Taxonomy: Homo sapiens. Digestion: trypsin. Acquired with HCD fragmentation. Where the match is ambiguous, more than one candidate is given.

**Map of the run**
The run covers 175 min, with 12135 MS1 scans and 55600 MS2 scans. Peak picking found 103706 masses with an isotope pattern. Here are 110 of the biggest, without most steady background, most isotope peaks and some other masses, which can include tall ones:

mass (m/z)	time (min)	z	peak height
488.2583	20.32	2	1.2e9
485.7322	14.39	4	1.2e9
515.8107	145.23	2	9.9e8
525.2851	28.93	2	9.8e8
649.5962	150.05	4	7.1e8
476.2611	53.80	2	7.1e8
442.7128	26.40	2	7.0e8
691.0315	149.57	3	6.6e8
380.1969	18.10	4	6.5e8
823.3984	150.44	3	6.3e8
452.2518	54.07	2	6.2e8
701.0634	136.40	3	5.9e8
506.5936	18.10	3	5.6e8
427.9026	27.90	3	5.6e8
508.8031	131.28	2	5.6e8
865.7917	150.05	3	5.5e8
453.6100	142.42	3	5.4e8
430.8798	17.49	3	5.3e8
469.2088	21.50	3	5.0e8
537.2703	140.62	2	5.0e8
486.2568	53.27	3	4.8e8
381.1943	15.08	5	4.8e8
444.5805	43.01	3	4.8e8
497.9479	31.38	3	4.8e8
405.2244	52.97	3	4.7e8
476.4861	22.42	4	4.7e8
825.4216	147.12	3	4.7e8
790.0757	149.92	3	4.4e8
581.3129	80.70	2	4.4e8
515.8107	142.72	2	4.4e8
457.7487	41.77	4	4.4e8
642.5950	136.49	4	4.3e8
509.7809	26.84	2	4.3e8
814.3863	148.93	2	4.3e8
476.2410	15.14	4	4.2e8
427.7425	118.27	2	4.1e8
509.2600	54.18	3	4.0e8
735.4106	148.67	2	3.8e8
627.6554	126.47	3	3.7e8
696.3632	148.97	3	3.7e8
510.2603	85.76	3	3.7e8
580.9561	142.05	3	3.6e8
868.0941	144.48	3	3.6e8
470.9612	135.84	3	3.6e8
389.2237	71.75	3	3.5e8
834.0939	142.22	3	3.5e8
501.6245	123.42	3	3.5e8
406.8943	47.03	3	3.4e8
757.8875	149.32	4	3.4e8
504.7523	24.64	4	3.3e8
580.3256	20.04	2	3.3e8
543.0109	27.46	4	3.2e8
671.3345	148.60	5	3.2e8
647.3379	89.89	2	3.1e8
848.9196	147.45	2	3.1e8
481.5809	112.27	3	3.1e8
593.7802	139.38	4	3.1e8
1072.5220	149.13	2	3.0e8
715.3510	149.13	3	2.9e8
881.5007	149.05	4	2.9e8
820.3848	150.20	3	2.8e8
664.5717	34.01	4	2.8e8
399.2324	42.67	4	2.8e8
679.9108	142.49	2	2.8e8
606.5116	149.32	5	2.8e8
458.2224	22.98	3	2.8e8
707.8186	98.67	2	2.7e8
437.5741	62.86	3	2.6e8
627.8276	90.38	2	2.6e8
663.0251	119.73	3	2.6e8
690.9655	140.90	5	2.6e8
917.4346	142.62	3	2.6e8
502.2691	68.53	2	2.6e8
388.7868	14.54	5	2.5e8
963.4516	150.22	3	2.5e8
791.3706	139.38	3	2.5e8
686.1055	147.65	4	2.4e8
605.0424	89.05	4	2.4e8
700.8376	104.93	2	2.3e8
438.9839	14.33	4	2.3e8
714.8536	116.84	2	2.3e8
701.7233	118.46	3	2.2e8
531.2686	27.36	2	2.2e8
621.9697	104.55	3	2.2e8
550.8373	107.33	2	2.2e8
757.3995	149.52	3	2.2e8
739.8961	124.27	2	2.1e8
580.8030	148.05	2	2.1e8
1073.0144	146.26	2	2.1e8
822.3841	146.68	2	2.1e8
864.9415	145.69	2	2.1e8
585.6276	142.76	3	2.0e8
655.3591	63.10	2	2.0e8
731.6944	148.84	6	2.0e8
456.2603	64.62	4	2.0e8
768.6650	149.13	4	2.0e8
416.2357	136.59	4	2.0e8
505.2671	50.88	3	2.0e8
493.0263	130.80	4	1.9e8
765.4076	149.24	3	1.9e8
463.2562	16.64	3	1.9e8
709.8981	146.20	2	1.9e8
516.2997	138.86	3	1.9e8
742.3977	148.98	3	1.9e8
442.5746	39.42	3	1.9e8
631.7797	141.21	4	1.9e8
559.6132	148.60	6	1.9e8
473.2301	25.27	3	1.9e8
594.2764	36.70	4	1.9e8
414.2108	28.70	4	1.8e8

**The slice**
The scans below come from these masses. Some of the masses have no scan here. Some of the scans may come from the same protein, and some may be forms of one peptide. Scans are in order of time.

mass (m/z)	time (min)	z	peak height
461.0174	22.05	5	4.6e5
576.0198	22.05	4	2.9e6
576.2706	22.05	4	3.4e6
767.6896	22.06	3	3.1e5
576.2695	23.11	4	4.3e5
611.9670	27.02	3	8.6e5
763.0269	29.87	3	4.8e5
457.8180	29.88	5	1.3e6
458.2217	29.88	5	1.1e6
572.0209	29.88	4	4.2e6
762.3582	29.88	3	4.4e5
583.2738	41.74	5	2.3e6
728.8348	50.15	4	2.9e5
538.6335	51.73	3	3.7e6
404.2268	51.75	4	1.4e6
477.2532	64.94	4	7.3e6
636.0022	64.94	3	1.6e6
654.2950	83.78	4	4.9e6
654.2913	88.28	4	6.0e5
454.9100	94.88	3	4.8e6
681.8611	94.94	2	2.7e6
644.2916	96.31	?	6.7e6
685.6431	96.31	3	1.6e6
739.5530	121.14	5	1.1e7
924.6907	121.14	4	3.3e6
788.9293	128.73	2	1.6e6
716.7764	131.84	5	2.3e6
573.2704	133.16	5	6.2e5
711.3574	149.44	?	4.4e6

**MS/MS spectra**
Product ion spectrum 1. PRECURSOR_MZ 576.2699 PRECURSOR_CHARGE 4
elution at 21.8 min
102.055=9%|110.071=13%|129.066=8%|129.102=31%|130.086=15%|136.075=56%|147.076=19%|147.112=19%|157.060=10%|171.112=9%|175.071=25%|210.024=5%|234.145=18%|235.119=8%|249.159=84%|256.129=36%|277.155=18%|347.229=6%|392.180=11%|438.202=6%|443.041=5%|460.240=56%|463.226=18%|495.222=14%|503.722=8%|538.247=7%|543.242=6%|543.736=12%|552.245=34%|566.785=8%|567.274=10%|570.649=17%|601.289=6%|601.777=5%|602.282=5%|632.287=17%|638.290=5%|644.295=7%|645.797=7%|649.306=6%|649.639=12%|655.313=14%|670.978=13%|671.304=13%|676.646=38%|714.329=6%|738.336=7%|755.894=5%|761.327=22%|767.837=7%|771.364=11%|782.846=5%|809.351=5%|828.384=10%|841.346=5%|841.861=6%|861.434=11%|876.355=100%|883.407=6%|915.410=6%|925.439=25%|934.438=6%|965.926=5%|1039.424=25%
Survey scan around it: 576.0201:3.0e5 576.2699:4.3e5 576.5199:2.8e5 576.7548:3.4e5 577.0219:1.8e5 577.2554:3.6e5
Peptide call: SSVPTAGHHHHNNPGGGYM[Oxidation]LSK at M+1
Chance of being right: 90%
Close rivals: SSVPTAGHHHHNNP[Oxidation]GGGYMLSK at M+1 (prob. 10%)
Too few site-determining ions to place the modification firmly.
Peak annotations (top candidate): 110.071 [Imm-H], 129.102 [y1-H2O], 130.086 [y1-NH3], 136.075 [Imm-Y], 147.076 [a2], 147.112 [y1], 157.060 [b2-H2O], 175.071 [b2], 234.145 [y2], 256.129 [b3-H2O], 347.229 [y3], 463.226 [y9 2+], 644.295 [y18 3+], 645.797 [y12 2+], 676.646 [y19 3+], 714.329 [y13 2+], 771.364 [y7], 782.846 [y14 2+], 828.384 [y8], 915.410 [y17 2+], 925.439 [y9], 965.926 [y18 2+]

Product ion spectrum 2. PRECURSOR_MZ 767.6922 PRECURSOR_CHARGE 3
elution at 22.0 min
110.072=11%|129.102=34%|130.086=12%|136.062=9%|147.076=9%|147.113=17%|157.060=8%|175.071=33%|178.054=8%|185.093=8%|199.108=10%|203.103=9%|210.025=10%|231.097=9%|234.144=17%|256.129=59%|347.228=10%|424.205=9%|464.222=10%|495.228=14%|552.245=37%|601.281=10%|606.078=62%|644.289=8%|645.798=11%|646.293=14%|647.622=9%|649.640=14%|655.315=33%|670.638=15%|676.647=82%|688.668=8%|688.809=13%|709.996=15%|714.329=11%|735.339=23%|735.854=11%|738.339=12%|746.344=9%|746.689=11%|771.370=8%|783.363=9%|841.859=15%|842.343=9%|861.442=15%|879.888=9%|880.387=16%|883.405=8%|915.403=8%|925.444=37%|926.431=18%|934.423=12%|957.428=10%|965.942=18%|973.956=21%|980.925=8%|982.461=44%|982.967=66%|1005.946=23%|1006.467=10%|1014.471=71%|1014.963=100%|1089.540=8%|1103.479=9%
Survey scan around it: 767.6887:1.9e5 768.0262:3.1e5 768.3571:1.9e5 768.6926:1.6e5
Peptide call: SSVPTAGHHHHNNPGGGYM[Oxidation]LSK
Chance of being right: 99%
Peak annotations: 110.072 [Imm-H], 129.102 [y1-H2O], 130.086 [y1-NH3], 147.076 [a2], 147.113 [y1], 157.060 [b2-H2O], 175.071 [b2], 234.144 [y2], 256.129 [b3-H2O], 347.228 [y3], 464.222 [internal PTAGH], 601.281 [internal PTAGHH], 645.798 [y12 2+], 676.647 [y19 3+], 688.809 [b13 2+], 714.329 [y13 2+], 771.370 [y7], 861.442 [y9-CH4SO], 879.888 [y16 2+], 880.387 [y16 2+ M+1], 915.403 [y17 2+], 925.444 [y9], 957.428 [y18-NH3 2+], 965.942 [y18 2+], 982.461 [y19-CH4SO 2+], 982.967 [y19-CH4SO 2+ M+1], 1005.946 [y19-NH3 2+], 1014.471 [y19 2+]

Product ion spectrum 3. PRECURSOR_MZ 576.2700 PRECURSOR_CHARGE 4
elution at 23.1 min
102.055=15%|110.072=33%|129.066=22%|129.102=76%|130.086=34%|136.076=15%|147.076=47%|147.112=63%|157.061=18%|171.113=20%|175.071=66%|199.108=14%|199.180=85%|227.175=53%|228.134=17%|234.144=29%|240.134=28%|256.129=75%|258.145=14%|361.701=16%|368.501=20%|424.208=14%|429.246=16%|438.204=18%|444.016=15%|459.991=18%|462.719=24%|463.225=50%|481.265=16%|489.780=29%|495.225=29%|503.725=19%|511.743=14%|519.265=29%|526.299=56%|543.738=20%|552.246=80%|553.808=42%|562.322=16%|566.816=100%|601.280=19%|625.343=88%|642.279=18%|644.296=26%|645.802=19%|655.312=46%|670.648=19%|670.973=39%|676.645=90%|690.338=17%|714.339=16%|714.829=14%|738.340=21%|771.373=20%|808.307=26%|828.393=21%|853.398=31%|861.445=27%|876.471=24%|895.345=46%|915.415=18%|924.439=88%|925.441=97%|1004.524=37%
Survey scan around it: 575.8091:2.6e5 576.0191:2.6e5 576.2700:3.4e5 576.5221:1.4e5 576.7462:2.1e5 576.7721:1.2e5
Peptide call: SSVPTAGHHHHNNPGGGYM[Oxidation]LSK at M+1
Chance of being right: 98%
Peak annotations: 110.072 [Imm-H], 129.102 [y1-H2O], 130.086 [y1-NH3], 136.076 [Imm-Y], 147.076 [a2], 147.112 [y1], 157.061 [b2-H2O], 175.071 [b2], 234.144 [y2], 256.129 [b3-H2O], 463.225 [y9 2+], 601.280 [internal PTAGHH], 644.296 [y18 3+], 645.802 [y12 2+], 676.645 [y19 3+], 714.339 [y6], 771.373 [y7], 828.393 [y8], 861.445 [y9-CH4SO], 915.415 [y17 2+], 925.441 [y9]

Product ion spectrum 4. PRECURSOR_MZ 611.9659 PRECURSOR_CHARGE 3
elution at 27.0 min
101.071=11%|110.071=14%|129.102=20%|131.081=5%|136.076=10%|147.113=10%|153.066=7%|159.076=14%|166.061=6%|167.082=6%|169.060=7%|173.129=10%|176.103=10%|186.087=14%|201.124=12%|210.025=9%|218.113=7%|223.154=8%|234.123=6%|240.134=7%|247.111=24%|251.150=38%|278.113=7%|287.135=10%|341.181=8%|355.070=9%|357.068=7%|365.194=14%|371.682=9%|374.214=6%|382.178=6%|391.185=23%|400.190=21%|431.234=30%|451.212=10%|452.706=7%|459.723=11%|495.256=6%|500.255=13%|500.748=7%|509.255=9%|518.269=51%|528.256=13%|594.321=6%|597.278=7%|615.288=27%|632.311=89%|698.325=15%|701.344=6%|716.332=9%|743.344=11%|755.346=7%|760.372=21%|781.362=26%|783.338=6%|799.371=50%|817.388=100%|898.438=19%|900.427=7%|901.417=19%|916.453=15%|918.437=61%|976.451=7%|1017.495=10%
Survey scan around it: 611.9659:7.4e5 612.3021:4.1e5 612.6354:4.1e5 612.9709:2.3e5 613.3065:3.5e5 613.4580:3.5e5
Peptide call: LHNYSTTVTGQNSGRQA
Chance of being right: 99%
Peak annotations: 101.071 [Imm-Q], 110.071 [Imm-H], 131.081 [internal TG-CO], 136.076 [Imm-Y], 159.076 [internal TG], 173.129 [internal TV-CO], 186.087 [internal GQ], 201.124 [internal TV], 218.113 [y2], 223.154 [a2], 251.150 [b2], 278.113 [internal NY], 287.135 [internal TGQ], 365.194 [b3], 371.682 [y7-H2O 2+], 374.214 [y3], 400.190 [b7-H2O 2+], 431.234 [y4], 451.212 [y9-NH3 2+], 459.723 [y9 2+], 500.255 [y5-H2O], 509.255 [b9 2+], 518.269 [y5], 528.256 [b4], 597.278 [b5-H2O], 615.288 [b5], 632.311 [y6], 698.325 [b6-H2O], 716.332 [b6], 743.344 [y7-NH3], 760.372 [y7], 799.371 [b7-H2O], 817.388 [b7], 898.438 [b8-H2O], 900.427 [y9-H2O], 901.417 [y9-NH3], 916.453 [b8], 918.437 [y9], 1017.495 [b9]

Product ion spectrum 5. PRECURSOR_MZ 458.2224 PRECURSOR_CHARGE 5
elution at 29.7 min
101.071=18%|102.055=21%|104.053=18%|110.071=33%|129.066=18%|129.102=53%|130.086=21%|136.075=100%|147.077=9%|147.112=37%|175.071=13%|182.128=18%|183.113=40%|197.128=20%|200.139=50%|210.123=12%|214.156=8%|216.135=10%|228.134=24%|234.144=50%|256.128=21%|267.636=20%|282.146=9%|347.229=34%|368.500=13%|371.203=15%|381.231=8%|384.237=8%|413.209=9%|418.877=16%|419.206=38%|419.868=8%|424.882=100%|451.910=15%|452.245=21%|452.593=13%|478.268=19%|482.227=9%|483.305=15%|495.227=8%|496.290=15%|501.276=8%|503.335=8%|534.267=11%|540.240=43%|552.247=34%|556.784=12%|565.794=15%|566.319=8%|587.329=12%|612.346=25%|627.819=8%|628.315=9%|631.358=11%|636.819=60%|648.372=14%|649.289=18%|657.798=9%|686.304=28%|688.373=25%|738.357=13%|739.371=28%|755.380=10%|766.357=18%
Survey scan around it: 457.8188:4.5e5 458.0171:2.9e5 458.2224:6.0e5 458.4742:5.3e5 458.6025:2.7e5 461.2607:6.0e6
Peptide call: SSVPTAGHHHHNNPGGGYMLSK at M+2
Chance of being right: 85%
Peak annotations: 104.053 [Imm-M], 110.071 [Imm-H], 129.102 [y1-H2O], 130.086 [y1-NH3], 136.075 [Imm-Y], 147.077 [a2], 147.112 [y1], 175.071 [b2], 216.135 [y2-H2O], 234.144 [y2], 256.128 [b3-H2O], 347.229 [y3], 478.268 [y4], 495.227 [internal YMLS], 755.380 [y7]

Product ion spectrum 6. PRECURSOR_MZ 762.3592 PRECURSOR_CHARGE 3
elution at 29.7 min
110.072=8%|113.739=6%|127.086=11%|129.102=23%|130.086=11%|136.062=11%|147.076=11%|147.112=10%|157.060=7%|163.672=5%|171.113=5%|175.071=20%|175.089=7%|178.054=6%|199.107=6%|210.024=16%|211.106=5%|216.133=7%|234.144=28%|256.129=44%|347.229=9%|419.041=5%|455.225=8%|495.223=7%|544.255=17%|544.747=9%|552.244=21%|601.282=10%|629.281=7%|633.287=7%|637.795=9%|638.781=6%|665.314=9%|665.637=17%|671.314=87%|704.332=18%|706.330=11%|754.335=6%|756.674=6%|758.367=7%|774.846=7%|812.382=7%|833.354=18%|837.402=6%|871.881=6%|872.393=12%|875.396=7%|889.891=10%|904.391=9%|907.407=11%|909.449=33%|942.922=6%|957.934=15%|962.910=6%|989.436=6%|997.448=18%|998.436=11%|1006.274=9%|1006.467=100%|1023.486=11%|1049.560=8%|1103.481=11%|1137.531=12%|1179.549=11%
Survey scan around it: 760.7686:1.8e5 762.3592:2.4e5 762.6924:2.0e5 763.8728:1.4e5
Compared with scan 2, this peptide measures about 16.00 Da lighter. Shared peaks include that scan's b2, y1, y2 and y3. Moved by the same mass, divided by the ion's charge: scan 2's y9 to 909.449, y12 2+ to 637.795, y13 2+ to 706.330, y16 2+ to 871.881, y17 2+ to 907.407.
Peptide call: SSVPTAGHHHHNNPGGGYMLSK
Chance of being right: 99%
Peak annotations: 110.072 [Imm-H], 129.102 [y1-H2O], 130.086 [y1-NH3], 147.076 [a2], 147.112 [y1], 157.060 [b2-H2O], 171.113 [internal PT-CO], 175.071 [b2], 199.107 [internal PT], 216.133 [y2-H2O], 234.144 [y2], 256.129 [b3-H2O], 347.229 [y3], 455.225 [y9 2+], 495.223 [internal YMLS], 601.282 [internal PTAGHH], 629.281 [y12-NH3 2+], 637.795 [y12 2+], 671.314 [y19 3+], 704.332 [y20 3+], 706.330 [y13 2+], 756.674 [precursor-NH3 3+], 774.846 [y14 2+], 812.382 [y8], 871.881 [y16 2+], 904.391 [b18 2+], 907.407 [y17 2+], 909.449 [y9], 957.934 [y18 2+], 997.448 [y19-H2O 2+], 1006.467 [y19 2+], 1023.486 [y10], 1137.531 [y11]

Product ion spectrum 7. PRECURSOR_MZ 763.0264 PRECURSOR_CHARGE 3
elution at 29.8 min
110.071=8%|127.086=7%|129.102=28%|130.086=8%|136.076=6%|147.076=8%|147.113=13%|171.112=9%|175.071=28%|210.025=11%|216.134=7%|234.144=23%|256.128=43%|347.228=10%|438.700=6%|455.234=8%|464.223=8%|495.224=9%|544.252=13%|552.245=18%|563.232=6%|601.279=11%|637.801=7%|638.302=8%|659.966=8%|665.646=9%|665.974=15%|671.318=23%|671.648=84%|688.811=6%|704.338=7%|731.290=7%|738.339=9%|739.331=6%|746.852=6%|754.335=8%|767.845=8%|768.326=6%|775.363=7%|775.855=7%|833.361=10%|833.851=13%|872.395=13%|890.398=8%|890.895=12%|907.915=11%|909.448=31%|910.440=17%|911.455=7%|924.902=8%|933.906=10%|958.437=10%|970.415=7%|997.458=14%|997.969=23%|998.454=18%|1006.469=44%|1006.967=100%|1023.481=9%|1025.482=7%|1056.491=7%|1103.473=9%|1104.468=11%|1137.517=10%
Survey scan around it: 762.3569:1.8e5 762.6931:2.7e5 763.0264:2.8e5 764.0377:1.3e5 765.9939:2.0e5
Peptide call: SSVPTAGHHHHNNPGGGYMLSK at M+2
Chance of being right: 40%
Close rivals: SSVPTAGHHHHN[Deamidated]NPGGGYMLSK at M+1 (prob. 40%); SSVPTAGHHHHNN[Deamidated]PGGGYMLSK at M+1 (prob. 5%)
A deamidated peptide is hard to tell from a heavier isotope of the unmodified one.
Peak annotations (top candidate): 110.071 [Imm-H], 129.102 [y1-H2O], 130.086 [y1-NH3], 136.076 [Imm-Y], 147.076 [a2], 147.113 [y1], 175.071 [b2], 216.134 [y2-H2O], 234.144 [y2], 256.128 [b3-H2O], 347.228 [y3], 464.223 [internal PTAGH], 495.224 [internal YMLS], 601.279 [internal PTAGHH], 637.801 [y12 2+], 638.302 [y12 2+ M+1], 671.318 [y19 3+], 671.648 [y19 3+ M+1], 688.811 [b13 2+], 704.338 [y20 3+], 909.448 [y9], 997.458 [y19-H2O 2+], 1006.469 [y19 2+], 1006.967 [y19 2+ M+1]

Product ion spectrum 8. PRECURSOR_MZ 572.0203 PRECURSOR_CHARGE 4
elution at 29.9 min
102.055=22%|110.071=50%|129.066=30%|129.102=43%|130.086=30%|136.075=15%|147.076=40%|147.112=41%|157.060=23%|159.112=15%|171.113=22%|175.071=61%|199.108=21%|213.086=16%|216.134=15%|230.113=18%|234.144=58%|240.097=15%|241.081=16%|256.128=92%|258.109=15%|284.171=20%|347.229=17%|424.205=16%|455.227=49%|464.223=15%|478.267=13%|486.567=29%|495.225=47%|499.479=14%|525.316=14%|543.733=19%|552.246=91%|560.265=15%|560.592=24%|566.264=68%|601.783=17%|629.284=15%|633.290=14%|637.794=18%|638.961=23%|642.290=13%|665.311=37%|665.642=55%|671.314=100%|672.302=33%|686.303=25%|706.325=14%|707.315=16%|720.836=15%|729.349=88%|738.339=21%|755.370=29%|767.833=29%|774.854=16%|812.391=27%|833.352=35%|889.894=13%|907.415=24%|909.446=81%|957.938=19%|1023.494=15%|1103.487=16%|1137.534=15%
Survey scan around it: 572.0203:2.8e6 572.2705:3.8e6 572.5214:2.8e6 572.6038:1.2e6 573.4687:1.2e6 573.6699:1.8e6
Same neutral mass as scan 6, at another charge and at about the same time. Recurring here: that scan's y10, y11, y12 2+, y13 2+, y14 2+, y17 2+, y18 2+ and y19 3+.
Peptide call: SSVPTAGHHHHNNPGGGYMLSK
Chance of being right: 99%
Peak annotations: 110.071 [Imm-H], 129.066 [internal AG], 129.102 [y1-H2O], 130.086 [y1-NH3], 136.075 [Imm-Y], 147.076 [a2], 147.112 [y1], 157.060 [b2-H2O], 171.113 [internal PT-CO], 175.071 [b2], 199.108 [internal PT], 216.134 [y2-H2O], 230.113 [internal TAG], 234.144 [y2], 256.128 [b3-H2O], 347.229 [y3], 455.227 [y9 2+], 464.223 [internal PTAGH], 478.267 [y4], 495.225 [internal YMLS], 560.265 [y11-H2O 2+], 629.284 [y12-NH3 2+], 637.794 [y12 2+], 638.961 [y18 3+], 671.314 [y19 3+], 706.325 [y13 2+], 738.339 [y7-NH3], 755.370 [y7], 774.854 [y14 2+], 812.391 [y8], 907.415 [y17 2+], 909.446 [y9], 957.938 [y18 2+], 1023.494 [y10], 1137.534 [y11]

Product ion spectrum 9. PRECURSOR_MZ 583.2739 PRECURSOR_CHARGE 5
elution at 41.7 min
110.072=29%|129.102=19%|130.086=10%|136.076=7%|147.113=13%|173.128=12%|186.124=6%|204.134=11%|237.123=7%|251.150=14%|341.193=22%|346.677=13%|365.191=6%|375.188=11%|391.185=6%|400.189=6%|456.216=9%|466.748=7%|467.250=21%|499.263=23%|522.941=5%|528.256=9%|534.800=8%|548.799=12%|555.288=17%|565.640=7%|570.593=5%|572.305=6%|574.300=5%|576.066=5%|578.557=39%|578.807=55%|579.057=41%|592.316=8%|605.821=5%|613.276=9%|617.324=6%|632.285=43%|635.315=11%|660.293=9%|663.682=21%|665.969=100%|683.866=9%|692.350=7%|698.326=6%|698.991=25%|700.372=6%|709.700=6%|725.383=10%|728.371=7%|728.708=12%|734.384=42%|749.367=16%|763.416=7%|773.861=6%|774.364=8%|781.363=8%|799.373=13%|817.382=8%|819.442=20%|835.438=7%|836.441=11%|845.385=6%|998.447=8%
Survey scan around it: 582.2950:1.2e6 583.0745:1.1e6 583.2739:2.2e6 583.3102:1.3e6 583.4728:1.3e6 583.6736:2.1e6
Peptide call: LHNYSTTVTGQNSGRQAC[Carbamidomethyl]IRC[Carbamidomethyl]EAC[Carbamidomethyl]K at M+1
Chance of being right: 90%
Peak annotations: 110.072 [Imm-H], 129.102 [y1-H2O], 130.086 [y1-NH3], 136.076 [Imm-Y], 147.113 [y1], 251.150 [b2], 365.191 [b3], 400.189 [b7-H2O 2+], 528.256 [b4], 570.593 [y14 3+], 613.276 [y15 3+], 632.285 [y16 3+], 665.969 [y17 3+], 698.326 [b6-H2O], 698.991 [y18 3+], 799.373 [b7-H2O], 817.382 [b7], 845.385 [b22 3+], 998.447 [y17 2+]

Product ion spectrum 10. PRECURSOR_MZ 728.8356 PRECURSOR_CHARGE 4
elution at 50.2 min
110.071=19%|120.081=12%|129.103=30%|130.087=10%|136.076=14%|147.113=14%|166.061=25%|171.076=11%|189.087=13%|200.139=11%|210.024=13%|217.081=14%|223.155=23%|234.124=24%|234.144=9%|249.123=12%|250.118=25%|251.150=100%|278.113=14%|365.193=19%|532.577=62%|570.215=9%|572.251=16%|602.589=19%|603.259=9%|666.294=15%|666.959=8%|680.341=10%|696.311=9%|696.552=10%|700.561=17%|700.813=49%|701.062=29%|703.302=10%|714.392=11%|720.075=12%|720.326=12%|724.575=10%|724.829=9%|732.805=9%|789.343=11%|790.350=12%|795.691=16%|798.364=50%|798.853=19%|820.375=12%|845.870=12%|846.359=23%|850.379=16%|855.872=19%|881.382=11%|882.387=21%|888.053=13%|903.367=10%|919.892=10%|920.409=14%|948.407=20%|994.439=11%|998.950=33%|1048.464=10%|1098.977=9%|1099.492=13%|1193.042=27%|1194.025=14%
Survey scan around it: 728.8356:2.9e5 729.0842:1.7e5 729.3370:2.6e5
Compared with scan 4, the neutral mass is about 1078.44 Da heavier. The peaks in common include scan 4's b2 and b3. Moved by the same mass, divided by the ion's charge: that scan's y9 2+ to 998.950 (y17 2+ here).
Peptide call: LHNYSTTVTGQN[Deamidated]SGRQAC[Carbamidomethyl]IRC[Carbamidomethyl]EAC[Carbamidomethyl]K
Chance of being right: 75%
Close rivals: LHNYSTTVTGQNSGRQ[Deamidated]AC[Carbamidomethyl]IRC[Carbamidomethyl]EAC[Carbamidomethyl]K (prob. 10%)
Too few site-determining ions to place the modification firmly.
Peak annotations (top candidate): 110.071 [Imm-H], 129.103 [y1-H2O], 130.087 [y1-NH3], 136.076 [Imm-Y], 147.113 [y1], 171.076 [internal ST-H2O], 189.087 [internal ST], 223.155 [a2], 250.118 [internal NY-CO], 251.150 [b2], 278.113 [internal NY], 365.193 [b3], 532.577 [y13 3+], 666.294 [y17 3+], 700.561 [y24 4+], 700.813 [y24 4+ M+1], 701.062 [y24 4+ M+2], 724.575 [precursor-NH3 4+], 724.829 [precursor-NH3 4+ M+1], 789.343 [y13-H2O 2+], 795.691 [y21 3+], 798.364 [y13 2+], 855.872 [y14 2+], 888.053 [y23 3+], 919.892 [y15 2+], 948.407 [y16 2+], 998.950 [y17 2+], 1048.464 [y18 2+], 1193.042 [y21 2+]

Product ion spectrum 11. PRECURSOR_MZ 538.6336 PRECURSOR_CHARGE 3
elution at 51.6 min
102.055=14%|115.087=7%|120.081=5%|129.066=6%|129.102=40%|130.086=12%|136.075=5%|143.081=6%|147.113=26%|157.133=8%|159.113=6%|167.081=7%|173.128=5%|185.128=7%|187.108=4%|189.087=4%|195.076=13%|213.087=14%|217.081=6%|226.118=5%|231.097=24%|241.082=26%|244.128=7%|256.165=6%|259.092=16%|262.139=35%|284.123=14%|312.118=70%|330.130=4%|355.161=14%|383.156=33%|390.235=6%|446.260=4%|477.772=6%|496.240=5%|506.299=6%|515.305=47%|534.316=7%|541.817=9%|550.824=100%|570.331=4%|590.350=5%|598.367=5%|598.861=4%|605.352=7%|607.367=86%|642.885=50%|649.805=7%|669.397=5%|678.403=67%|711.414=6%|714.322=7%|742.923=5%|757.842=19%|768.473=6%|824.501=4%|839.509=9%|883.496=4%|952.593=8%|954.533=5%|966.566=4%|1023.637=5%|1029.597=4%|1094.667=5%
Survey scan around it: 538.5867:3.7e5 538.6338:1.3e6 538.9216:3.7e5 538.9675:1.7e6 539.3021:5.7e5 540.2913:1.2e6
Peptide call: EEAALAPRSVSLKDK
Chance of being right: 99%
Peak annotations: 102.055 [a1], 115.087 [internal AA-CO], 129.102 [y1-H2O], 130.086 [y1-NH3], 143.081 [internal AA], 147.113 [y1], 157.133 [internal AL-CO], 185.128 [internal AL], 187.108 [y3-NH3 2+], 231.097 [a2], 241.082 [b2-H2O], 244.128 [y2-H2O], 256.165 [internal AAL], 259.092 [b2], 262.139 [y2], 312.118 [b3-H2O], 330.130 [b3], 383.156 [b4-H2O], 390.235 [y3], 496.240 [b5-H2O], 506.299 [y9-H2O 2+], 515.305 [y9 2+], 541.817 [y10-H2O 2+], 550.824 [y10 2+], 590.350 [y5], 598.367 [y11-H2O 2+], 607.367 [y11 2+], 642.885 [y12 2+], 669.397 [y13-H2O 2+], 678.403 [y13 2+], 742.923 [y14 2+], 1029.597 [y9]

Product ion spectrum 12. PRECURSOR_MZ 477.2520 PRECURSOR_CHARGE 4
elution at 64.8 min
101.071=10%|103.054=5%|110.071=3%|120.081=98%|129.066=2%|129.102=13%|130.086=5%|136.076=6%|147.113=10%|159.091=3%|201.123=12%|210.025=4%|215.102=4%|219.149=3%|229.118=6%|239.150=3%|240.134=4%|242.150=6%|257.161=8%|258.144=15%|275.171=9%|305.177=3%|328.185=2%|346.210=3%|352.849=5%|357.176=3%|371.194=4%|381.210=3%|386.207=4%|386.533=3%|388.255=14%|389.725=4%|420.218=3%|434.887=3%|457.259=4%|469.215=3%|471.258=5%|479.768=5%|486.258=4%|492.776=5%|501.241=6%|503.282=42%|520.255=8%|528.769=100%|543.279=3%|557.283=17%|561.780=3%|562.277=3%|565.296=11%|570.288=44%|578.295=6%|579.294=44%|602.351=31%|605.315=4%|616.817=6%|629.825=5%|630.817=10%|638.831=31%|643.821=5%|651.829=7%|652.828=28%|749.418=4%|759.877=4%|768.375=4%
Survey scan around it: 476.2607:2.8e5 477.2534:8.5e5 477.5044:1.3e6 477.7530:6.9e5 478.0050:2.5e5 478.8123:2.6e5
Peptide call: LRRQHSYDTFVDLQK
Chance of being right: 99%
Peak annotations: 101.071 [Imm-Q], 110.071 [Imm-H], 120.081 [Imm-F], 129.102 [y1-H2O], 130.086 [y1-NH3], 136.076 [Imm-Y], 147.113 [y1], 201.123 [internal DL-CO], 215.102 [internal VD], 229.118 [internal DL], 242.150 [internal LQ], 257.161 [y2-H2O], 258.144 [y2-NH3], 275.171 [y2], 328.185 [internal VDL], 346.210 [b5 2+], 352.849 [b8 3+], 357.176 [internal DLQ], 381.210 [b6-NH3 2+], 386.533 [b9 3+], 388.255 [y3], 389.725 [b6 2+], 471.258 [b7 2+], 486.258 [y4-NH3], 503.282 [y4], 520.255 [b8-NH3 2+], 528.769 [b8 2+], 570.288 [b9-H2O 2+], 579.294 [b9 2+], 602.351 [y5], 643.821 [b10-H2O 2+], 652.828 [b10 2+], 749.418 [y6], 759.877 [b12 2+]

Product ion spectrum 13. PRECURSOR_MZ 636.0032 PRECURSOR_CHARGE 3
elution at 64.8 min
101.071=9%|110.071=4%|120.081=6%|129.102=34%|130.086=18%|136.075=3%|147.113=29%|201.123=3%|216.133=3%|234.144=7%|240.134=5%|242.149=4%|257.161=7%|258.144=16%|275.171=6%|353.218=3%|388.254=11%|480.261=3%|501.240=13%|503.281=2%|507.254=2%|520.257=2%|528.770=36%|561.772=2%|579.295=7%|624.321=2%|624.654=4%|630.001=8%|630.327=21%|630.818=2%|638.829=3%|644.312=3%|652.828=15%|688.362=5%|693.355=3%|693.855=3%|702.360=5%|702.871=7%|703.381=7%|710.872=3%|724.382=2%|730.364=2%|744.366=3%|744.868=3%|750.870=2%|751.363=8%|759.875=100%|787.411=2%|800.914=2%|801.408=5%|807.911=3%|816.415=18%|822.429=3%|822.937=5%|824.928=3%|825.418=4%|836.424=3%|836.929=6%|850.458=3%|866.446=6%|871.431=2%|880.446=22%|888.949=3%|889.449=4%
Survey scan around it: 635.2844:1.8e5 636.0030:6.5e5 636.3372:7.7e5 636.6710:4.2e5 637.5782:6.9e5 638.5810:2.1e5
The same neutral mass as scan 12, in a different charge state and at about the same time. Recurring here: that scan's b8 2+, b9 2+, b10 2+, b12 2+, y1, y2, y3 and y4.
Peptide call: LRRQHSYDTFVDLQK
Chance of being right: 99%
Peak annotations: 101.071 [Imm-Q], 110.071 [Imm-H], 120.081 [Imm-F], 129.102 [y1-H2O], 130.086 [y1-NH3], 136.075 [Imm-Y], 147.113 [y1], 242.149 [internal LQ], 257.161 [y2-H2O], 258.144 [y2-NH3], 275.171 [y2], 388.254 [y3], 503.281 [y4], 520.257 [b8-NH3 2+], 528.770 [b8 2+], 579.295 [b9 2+], 630.001 [precursor-H2O 3+], 630.327 [precursor-NH3 3+], 644.312 [b10-NH3 2+], 652.828 [b10 2+], 693.355 [b11-H2O 2+], 693.855 [b11-NH3 2+], 702.360 [b11 2+], 750.870 [b12-H2O 2+], 751.363 [b12-NH3 2+], 759.875 [b12 2+], 807.911 [b13-NH3 2+], 816.415 [b13 2+], 850.458 [y7], 880.446 [b14 2+]

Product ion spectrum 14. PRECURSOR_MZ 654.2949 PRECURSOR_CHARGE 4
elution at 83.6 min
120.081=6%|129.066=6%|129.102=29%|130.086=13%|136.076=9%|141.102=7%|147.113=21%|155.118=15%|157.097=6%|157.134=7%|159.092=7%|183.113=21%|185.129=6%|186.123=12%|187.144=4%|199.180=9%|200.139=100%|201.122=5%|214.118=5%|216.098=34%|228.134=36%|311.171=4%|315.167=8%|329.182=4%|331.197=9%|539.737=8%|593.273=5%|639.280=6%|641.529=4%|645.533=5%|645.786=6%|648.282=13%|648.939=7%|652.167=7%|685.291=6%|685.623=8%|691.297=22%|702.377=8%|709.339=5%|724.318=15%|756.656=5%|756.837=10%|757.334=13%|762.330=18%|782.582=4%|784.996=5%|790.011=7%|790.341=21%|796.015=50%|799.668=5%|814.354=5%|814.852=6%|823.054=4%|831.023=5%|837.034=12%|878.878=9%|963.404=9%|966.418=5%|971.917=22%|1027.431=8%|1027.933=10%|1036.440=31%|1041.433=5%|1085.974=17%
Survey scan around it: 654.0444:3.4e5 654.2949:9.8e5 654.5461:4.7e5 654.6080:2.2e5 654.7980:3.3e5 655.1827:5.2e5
Peptide call: NLTNVEWEDRSGGNFC[Carbamidomethyl]RSC[Carbamidomethyl]PSK at M+1
Chance of being right: 90%
Peak annotations: 120.081 [Imm-F], 129.102 [y1-H2O], 130.086 [y1-NH3], 147.113 [y1], 157.097 [y3-H2O 2+], 159.092 [Imm-W], 186.123 [internal NV-CO], 200.139 [a2], 214.118 [internal NV], 216.098 [internal TN], 228.134 [b2], 311.171 [b3-H2O], 315.167 [internal TNV], 329.182 [b3], 331.197 [y3], 648.282 [y16 3+], 691.297 [y17 3+], 724.318 [y18 3+], 756.837 [y13 2+], 757.334 [y13 2+ M+1], 762.330 [y19 3+], 796.015 [y20 3+], 814.354 [y14 2+], 814.852 [y14 2+ M+1], 878.878 [y15 2+], 963.404 [y16-NH3 2+], 971.917 [y16 2+], 1027.431 [y17-H2O 2+], 1027.933 [y17-NH3 2+], 1036.440 [y17 2+], 1085.974 [y18 2+]

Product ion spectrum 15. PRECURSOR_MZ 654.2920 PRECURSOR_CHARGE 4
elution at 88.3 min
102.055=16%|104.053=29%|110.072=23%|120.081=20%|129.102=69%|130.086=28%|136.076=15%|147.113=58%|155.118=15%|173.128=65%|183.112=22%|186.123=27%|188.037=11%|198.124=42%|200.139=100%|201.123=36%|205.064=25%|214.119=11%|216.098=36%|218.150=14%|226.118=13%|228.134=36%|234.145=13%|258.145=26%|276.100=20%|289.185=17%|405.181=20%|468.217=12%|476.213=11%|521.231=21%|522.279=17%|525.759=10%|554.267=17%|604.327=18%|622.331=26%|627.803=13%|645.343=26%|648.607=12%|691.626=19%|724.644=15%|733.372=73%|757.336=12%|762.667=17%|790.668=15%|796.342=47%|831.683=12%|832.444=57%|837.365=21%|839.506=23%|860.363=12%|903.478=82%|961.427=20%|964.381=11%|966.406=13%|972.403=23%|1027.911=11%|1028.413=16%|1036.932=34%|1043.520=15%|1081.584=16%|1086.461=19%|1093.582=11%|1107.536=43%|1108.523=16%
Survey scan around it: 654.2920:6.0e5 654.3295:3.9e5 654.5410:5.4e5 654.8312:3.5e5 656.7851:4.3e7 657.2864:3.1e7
Peptide call: NLTNVEWEDRSGGN[Deamidated]FC[Carbamidomethyl]RSC[Carbamidomethyl]PSK
Chance of being right: 80%
Peak annotations: 102.055 [Imm-E], 120.081 [Imm-F], 129.102 [y1-H2O], 130.086 [y1-NH3], 147.113 [y1], 200.139 [a2], 228.134 [b2], 234.145 [y2], 405.181 [y10 3+], 521.231 [y8 2+], 648.607 [y16 3+], 691.626 [y17 3+], 724.644 [y18 3+], 757.336 [y13 2+], 762.667 [y19 3+], 796.342 [y20 3+], 972.403 [y16 2+], 1027.911 [y17-H2O 2+], 1028.413 [y17-NH3 2+], 1036.932 [y17 2+], 1086.461 [y18 2+]

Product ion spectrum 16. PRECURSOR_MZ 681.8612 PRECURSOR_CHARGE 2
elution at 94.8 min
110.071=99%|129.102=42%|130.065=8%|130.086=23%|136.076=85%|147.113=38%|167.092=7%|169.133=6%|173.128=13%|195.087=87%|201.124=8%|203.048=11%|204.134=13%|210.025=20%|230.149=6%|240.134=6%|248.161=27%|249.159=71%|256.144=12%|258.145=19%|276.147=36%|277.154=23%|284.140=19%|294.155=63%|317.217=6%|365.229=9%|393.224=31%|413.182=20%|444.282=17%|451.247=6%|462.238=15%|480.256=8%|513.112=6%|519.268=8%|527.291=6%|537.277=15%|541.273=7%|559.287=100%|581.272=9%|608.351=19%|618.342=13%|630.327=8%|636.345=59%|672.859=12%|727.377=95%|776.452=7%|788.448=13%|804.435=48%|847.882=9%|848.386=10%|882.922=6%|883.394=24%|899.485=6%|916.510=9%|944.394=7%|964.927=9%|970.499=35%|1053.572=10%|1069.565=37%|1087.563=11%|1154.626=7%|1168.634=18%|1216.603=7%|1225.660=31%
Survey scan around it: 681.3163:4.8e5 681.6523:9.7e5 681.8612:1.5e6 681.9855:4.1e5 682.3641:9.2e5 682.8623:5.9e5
Peptide call: HGVVSGVPAPWEK
Chance of being right: 99%
Peak annotations: 110.071 [Imm-H], 129.102 [y1-H2O], 130.086 [y1-NH3], 147.113 [y1], 167.092 [a2], 195.087 [b2], 256.144 [internal PW-CO], 258.145 [y2-H2O], 276.147 [b3-H2O], 284.140 [internal PW], 294.155 [b3], 365.229 [a4], 393.224 [b4], 413.182 [internal PWE], 451.247 [b10 2+], 462.238 [y3], 480.256 [b5], 519.268 [b6-H2O], 537.277 [b6], 541.273 [y4-H2O], 559.287 [y4], 581.272 [internal PAPWE], 608.351 [a7], 630.327 [y5], 636.345 [b7], 672.859 [precursor-H2O 2+], 727.377 [y6], 804.435 [b9], 970.499 [y9], 1069.565 [y10], 1087.563 [b11], 1168.634 [y11], 1216.603 [b12], 1225.660 [y12]

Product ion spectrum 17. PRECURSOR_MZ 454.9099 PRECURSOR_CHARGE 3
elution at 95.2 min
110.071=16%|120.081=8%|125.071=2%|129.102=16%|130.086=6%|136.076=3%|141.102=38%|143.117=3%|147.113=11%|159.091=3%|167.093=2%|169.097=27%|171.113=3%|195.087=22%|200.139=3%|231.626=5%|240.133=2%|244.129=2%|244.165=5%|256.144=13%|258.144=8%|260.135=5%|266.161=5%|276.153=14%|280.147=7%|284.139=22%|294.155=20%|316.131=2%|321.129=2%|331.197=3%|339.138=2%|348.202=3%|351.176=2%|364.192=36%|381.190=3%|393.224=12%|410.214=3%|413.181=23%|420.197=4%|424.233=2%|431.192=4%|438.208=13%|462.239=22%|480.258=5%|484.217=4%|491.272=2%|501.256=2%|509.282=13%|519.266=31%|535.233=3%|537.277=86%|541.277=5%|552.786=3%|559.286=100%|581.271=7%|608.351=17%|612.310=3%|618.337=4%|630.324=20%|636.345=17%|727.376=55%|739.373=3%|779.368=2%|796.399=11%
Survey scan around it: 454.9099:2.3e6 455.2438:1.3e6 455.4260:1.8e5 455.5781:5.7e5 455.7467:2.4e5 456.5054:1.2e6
The same neutral mass as scan 16, in a different charge state and at about the same time. The peaks in common include scan 16's b5, b6, b7, y1, y3, y4, y5 and y6.
Peptide call: HGVVSGVPAPWEK
Chance of being right: 99%
Peak annotations: 110.071 [Imm-H], 129.102 [y1-H2O], 130.086 [y1-NH3], 141.102 [internal PA-CO], 147.113 [y1], 159.091 [Imm-W], 167.093 [a2], 169.097 [internal PA], 195.087 [b2], 231.626 [b5-H2O 2+], 244.129 [internal VSG], 256.144 [internal PW-CO], 258.144 [y2-H2O], 260.135 [b6-H2O 2+], 266.161 [a3], 276.153 [y2], 280.147 [y4 2+], 284.139 [internal PW], 294.155 [b3], 316.131 [internal WE], 364.192 [y6 2+], 393.224 [b4], 413.181 [internal PWE], 462.239 [y3], 480.258 [b5], 484.217 [internal APWE], 509.282 [a6], 519.266 [b6-H2O], 537.277 [b6], 541.277 [y4-H2O], 559.286 [y4], 581.271 [internal PAPWE], 608.351 [a7], 612.310 [y5-H2O], 618.337 [b7-H2O], 630.324 [y5], 636.345 [b7], 727.376 [y6]

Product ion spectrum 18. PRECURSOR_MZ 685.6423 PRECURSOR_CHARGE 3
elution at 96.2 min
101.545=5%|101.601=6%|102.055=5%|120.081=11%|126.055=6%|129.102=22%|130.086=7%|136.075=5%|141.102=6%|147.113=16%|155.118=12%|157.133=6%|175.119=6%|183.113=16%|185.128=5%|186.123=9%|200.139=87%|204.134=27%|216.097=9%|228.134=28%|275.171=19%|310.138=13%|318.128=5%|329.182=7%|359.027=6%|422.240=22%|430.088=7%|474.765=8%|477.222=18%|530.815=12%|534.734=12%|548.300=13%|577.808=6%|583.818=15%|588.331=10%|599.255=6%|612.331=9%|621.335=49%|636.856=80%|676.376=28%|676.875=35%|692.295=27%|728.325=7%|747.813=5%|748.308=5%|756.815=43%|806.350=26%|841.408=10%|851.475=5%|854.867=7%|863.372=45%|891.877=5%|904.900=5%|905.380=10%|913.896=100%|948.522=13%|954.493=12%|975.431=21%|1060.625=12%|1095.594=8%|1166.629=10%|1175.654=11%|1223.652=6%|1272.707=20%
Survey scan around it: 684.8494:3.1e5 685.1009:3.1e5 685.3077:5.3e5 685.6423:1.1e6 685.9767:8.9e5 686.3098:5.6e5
Peptide call: NLTNVEWEDRSGGNFC[Carbamidomethyl]R at M+1
Chance of being right: 99%
Peak annotations: 102.055 [Imm-E], 120.081 [Imm-F], 175.119 [y1], 200.139 [a2], 216.097 [internal TN], 228.134 [b2], 329.182 [b3], 477.222 [y8 2+], 534.734 [y9 2+], 599.255 [y10 2+], 692.295 [y11 2+], 747.813 [y12-H2O 2+], 748.308 [y12-NH3 2+], 756.815 [y12 2+], 806.350 [y13 2+], 854.867 [y14-NH3 2+], 863.372 [y14 2+], 905.380 [y15-NH3 2+], 913.896 [y15 2+]

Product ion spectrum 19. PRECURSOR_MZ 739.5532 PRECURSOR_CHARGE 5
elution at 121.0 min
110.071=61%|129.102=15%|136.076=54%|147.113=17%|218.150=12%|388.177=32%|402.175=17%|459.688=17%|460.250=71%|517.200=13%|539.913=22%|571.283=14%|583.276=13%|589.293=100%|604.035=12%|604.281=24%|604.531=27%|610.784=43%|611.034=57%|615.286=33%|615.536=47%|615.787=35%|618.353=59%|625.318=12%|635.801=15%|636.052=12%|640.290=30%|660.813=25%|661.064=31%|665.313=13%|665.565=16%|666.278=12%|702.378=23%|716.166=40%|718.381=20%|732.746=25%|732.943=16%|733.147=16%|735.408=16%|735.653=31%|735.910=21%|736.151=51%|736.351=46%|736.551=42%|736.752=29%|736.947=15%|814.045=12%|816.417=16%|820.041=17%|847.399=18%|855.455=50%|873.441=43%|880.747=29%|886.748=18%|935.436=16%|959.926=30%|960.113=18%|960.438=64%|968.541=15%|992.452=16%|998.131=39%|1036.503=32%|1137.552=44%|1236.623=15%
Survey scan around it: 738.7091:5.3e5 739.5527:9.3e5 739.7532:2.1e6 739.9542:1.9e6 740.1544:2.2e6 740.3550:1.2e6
Peptide call: SDRYSGHDDLIRSDVSDISTHTVTYGNIEGNAAK
Chance of being right: 90%
Peak annotations: 110.071 [Imm-H], 129.102 [y1-H2O], 136.076 [Imm-Y], 147.113 [y1], 218.150 [y2], 402.175 [b7 2+], 459.688 [b8 2+], 460.250 [y5], 517.200 [b9 2+], 539.913 [b14 3+], 571.283 [y6-H2O], 589.293 [y6], 640.290 [b17 3+], 666.278 [b6], 702.378 [y7], 736.151 [precursor-NH3 5+], 736.351 [precursor-NH3 5+ M+1], 736.551 [precursor-NH3 5+ M+2], 736.752 [precursor-NH3 5+ M+3], 816.417 [y8], 820.041 [b22 3+], 873.441 [y9], 886.748 [b24 3+], 959.926 [b17 2+], 960.113 [b26 3+], 998.131 [b27 3+], 1036.503 [y10], 1137.552 [y11], 1236.623 [y12]

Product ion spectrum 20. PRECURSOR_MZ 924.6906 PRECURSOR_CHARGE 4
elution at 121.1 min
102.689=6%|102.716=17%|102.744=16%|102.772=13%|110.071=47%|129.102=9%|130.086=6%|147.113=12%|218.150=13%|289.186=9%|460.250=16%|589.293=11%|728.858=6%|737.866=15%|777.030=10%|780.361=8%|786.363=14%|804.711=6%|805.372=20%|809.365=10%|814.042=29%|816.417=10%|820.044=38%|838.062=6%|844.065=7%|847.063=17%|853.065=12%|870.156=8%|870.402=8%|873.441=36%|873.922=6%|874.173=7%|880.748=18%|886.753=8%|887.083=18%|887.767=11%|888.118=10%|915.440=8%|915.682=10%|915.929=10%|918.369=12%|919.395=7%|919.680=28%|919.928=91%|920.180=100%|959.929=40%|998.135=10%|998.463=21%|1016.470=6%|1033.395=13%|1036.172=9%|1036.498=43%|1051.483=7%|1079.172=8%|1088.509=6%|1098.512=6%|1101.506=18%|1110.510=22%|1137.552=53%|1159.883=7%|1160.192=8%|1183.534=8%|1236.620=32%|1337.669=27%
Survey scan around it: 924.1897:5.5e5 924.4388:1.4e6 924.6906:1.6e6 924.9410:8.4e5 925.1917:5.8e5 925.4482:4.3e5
Peptide call: SDRYSGHDDLIRSDVSDISTHTVTYGNIEGNAAK at M+2
Chance of being right: 99%
Peak annotations: 110.071 [Imm-H], 129.102 [y1-H2O], 130.086 [y1-NH3], 147.113 [y1], 218.150 [y2], 289.186 [y3], 460.250 [y5], 589.293 [y6], 728.858 [y14-H2O 2+], 737.866 [y14 2+], 786.363 [b21 3+], 809.365 [b14 2+], 816.417 [y8], 820.044 [b22 3+], 853.065 [b23 3+], 873.441 [y9], 886.753 [b24 3+], 887.083 [b24 3+ M+1], 918.369 [b8], 919.680 [precursor-H2O 4+], 919.928 [precursor-NH3 4+], 920.180 [precursor-NH3 4+ M+1], 959.929 [b17 2+], 1016.470 [b18 2+], 1033.395 [b9], 1036.498 [y10], 1101.506 [b20-H2O 2+], 1110.510 [b20 2+], 1137.552 [y11], 1236.620 [y12], 1337.669 [y13]

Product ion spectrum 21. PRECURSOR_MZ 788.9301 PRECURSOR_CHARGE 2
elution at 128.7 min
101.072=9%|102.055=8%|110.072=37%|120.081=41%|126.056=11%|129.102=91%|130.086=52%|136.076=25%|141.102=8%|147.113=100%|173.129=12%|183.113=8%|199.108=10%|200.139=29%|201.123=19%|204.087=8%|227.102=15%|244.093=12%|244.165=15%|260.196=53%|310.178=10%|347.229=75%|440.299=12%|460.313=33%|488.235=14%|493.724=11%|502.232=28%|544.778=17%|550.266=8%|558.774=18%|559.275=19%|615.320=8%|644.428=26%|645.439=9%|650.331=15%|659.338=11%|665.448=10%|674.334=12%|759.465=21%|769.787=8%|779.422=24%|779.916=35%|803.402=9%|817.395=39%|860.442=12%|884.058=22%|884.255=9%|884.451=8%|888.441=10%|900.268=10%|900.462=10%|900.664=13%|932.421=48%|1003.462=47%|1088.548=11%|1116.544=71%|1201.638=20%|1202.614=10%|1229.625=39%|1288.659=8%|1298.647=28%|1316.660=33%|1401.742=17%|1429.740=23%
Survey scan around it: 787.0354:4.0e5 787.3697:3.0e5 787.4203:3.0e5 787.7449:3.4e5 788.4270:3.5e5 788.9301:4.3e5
Peptide call: FNQRGVDDALLSLK at M+1
Chance of being right: 99%
Peak annotations: 101.072 [Imm-Q], 120.081 [Imm-F], 129.102 [y1-H2O], 130.086 [y1-NH3], 147.113 [y1], 173.129 [internal LS-CO], 183.113 [internal LS-H2O], 201.123 [internal LS], 260.196 [y2], 347.229 [y3], 460.313 [y4], 493.724 [b9-NH3 2+], 502.232 [b9 2+], 550.266 [b10-NH3 2+], 558.774 [b10 2+], 559.275 [b10 2+ M+1], 615.320 [b11 2+], 644.428 [y6], 759.465 [y7], 779.422 [precursor-H2O 2+], 779.916 [precursor-NH3 2+], 817.395 [b7], 932.421 [b8], 1003.462 [b9], 1088.548 [a10], 1116.544 [b10], 1201.638 [a11], 1229.625 [b11], 1288.659 [a12], 1298.647 [b12-H2O], 1316.660 [b12], 1401.742 [a13], 1429.740 [b13]

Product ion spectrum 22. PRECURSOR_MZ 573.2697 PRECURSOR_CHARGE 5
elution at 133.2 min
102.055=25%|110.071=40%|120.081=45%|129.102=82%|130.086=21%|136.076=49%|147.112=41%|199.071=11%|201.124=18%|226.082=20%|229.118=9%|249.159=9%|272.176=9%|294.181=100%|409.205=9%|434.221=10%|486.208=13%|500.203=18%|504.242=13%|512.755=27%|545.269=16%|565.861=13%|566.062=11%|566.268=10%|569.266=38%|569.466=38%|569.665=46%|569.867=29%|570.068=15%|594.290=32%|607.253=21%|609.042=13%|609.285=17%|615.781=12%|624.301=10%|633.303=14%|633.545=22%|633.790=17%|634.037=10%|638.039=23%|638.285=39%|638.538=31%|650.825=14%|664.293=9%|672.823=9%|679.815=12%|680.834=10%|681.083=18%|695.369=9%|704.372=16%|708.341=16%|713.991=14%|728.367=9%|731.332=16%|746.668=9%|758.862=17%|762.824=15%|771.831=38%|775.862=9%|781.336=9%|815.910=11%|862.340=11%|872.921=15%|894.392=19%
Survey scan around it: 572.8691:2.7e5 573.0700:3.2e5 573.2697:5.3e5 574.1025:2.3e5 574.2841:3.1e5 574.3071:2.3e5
Peptide call: ENSPHWEHVDLTDIYKERSDDFK at M+2
Chance of being right: 90%
Peak annotations: 102.055 [a1], 110.071 [Imm-H], 120.081 [Imm-F], 129.102 [y1-H2O], 130.086 [y1-NH3], 136.076 [Imm-Y], 147.112 [y1], 201.124 [internal DL-CO], 226.082 [b2-H2O], 229.118 [internal DL], 294.181 [y2], 409.205 [y3], 434.221 [y10 3+], 500.203 [b8-H2O 2+], 504.242 [y8-NH3 2+], 512.755 [y8 2+], 569.266 [precursor-H2O 5+], 569.466 [precursor-NH3 5+], 569.665 [precursor-NH3 5+ M+1], 569.867 [precursor-NH3 5+ M+2], 570.068 [precursor-NH3 5+ M+3], 594.290 [y9 2+], 607.253 [b10-H2O 2+], 650.825 [y10 2+], 664.293 [b11-NH3 2+], 708.341 [y11 2+], 758.862 [y12 2+], 771.831 [b13-H2O 2+], 862.340 [b7-H2O], 872.921 [y14 2+]

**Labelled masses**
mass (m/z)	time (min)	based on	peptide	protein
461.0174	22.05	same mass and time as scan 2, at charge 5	SSVPTAGHHHHNNPGGGYM[Oxidation]LSK	GRIN2B
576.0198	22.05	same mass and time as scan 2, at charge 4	SSVPTAGHHHHNNPGGGYM[Oxidation]LSK	GRIN2B
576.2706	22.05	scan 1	SSVPTAGHHHHNNPGGGYM[Oxidation]LSK at M+1 (site uncertain)	GRIN2B
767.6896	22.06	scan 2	SSVPTAGHHHHNNPGGGYM[Oxidation]LSK	GRIN2B
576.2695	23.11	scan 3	SSVPTAGHHHHNNPGGGYM[Oxidation]LSK at M+1	GRIN2B
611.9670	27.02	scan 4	LHNYSTTVTGQNSGRQA	GRIN2B
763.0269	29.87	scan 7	SSVPTAGHHHHNNPGGGYMLSK at M+2 (uncertain)	GRIN2B
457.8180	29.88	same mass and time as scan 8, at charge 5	SSVPTAGHHHHNNPGGGYMLSK	GRIN2B
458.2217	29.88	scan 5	SSVPTAGHHHHNNPGGGYMLSK at M+2	GRIN2B
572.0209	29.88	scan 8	SSVPTAGHHHHNNPGGGYMLSK	GRIN2B
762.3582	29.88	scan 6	SSVPTAGHHHHNNPGGGYMLSK	GRIN2B
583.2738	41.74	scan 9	LHNYSTTVTGQNSGRQAC[Carbamidomethyl]IRC[Carbamidomethyl]EAC[Carbamidomethyl]K at M+1	GRIN2B
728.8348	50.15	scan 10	LHNYSTTVTGQN[Deamidated]SGRQAC[Carbamidomethyl]IRC[Carbamidomethyl]EAC[Carbamidomethyl]K (site uncertain)	GRIN2B
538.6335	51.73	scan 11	EEAALAPRSVSLKDK	GRIN2B
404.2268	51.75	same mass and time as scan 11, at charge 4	EEAALAPRSVSLKDK	GRIN2B
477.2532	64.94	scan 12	LRRQHSYDTFVDLQK	GRIN2B
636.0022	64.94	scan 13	LRRQHSYDTFVDLQK	GRIN2B
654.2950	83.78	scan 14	NLTNVEWEDRSGGNFC[Carbamidomethyl]RSC[Carbamidomethyl]PSK at M+1	GRIN2B
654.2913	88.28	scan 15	NLTNVEWEDRSGGN[Deamidated]FC[Carbamidomethyl]RSC[Carbamidomethyl]PSK (uncertain)	GRIN2B, if the peptide is right
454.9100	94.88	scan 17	HGVVSGVPAPWEK	GRIN2B
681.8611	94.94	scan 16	HGVVSGVPAPWEK	GRIN2B
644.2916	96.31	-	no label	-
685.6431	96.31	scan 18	NLTNVEWEDRSGGNFC[Carbamidomethyl]R at M+1	GRIN2B
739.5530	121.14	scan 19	SDRYSGHDDLIRSDVSDISTHTVTYGNIEGNAAK	GRIN2B
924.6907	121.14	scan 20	SDRYSGHDDLIRSDVSDISTHTVTYGNIEGNAAK at M+2	GRIN2B
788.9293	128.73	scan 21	FNQRGVDDALLSLK at M+1	GRIN2B
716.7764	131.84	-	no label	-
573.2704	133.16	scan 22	ENSPHWEHVDLTDIYKERSDDFK at M+2	GRIN2B
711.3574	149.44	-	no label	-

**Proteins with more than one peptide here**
- Scans 1, 2, 3, 4, 5, 6, 7, 8, 9, 10, 11, 12, 13, 14, 16, 17, 18, 19, 20, 21 and 22: 11 peptides of Glutamate receptor ionotropic, NMDA 2B (GRIN2B, Q13224). These scans cover residues 709-722, 1046-1079, 1141-1163, 1187-1246, 1298-1327 and 1354-1375 of its 1484 residues. Scan 15 may belong here too.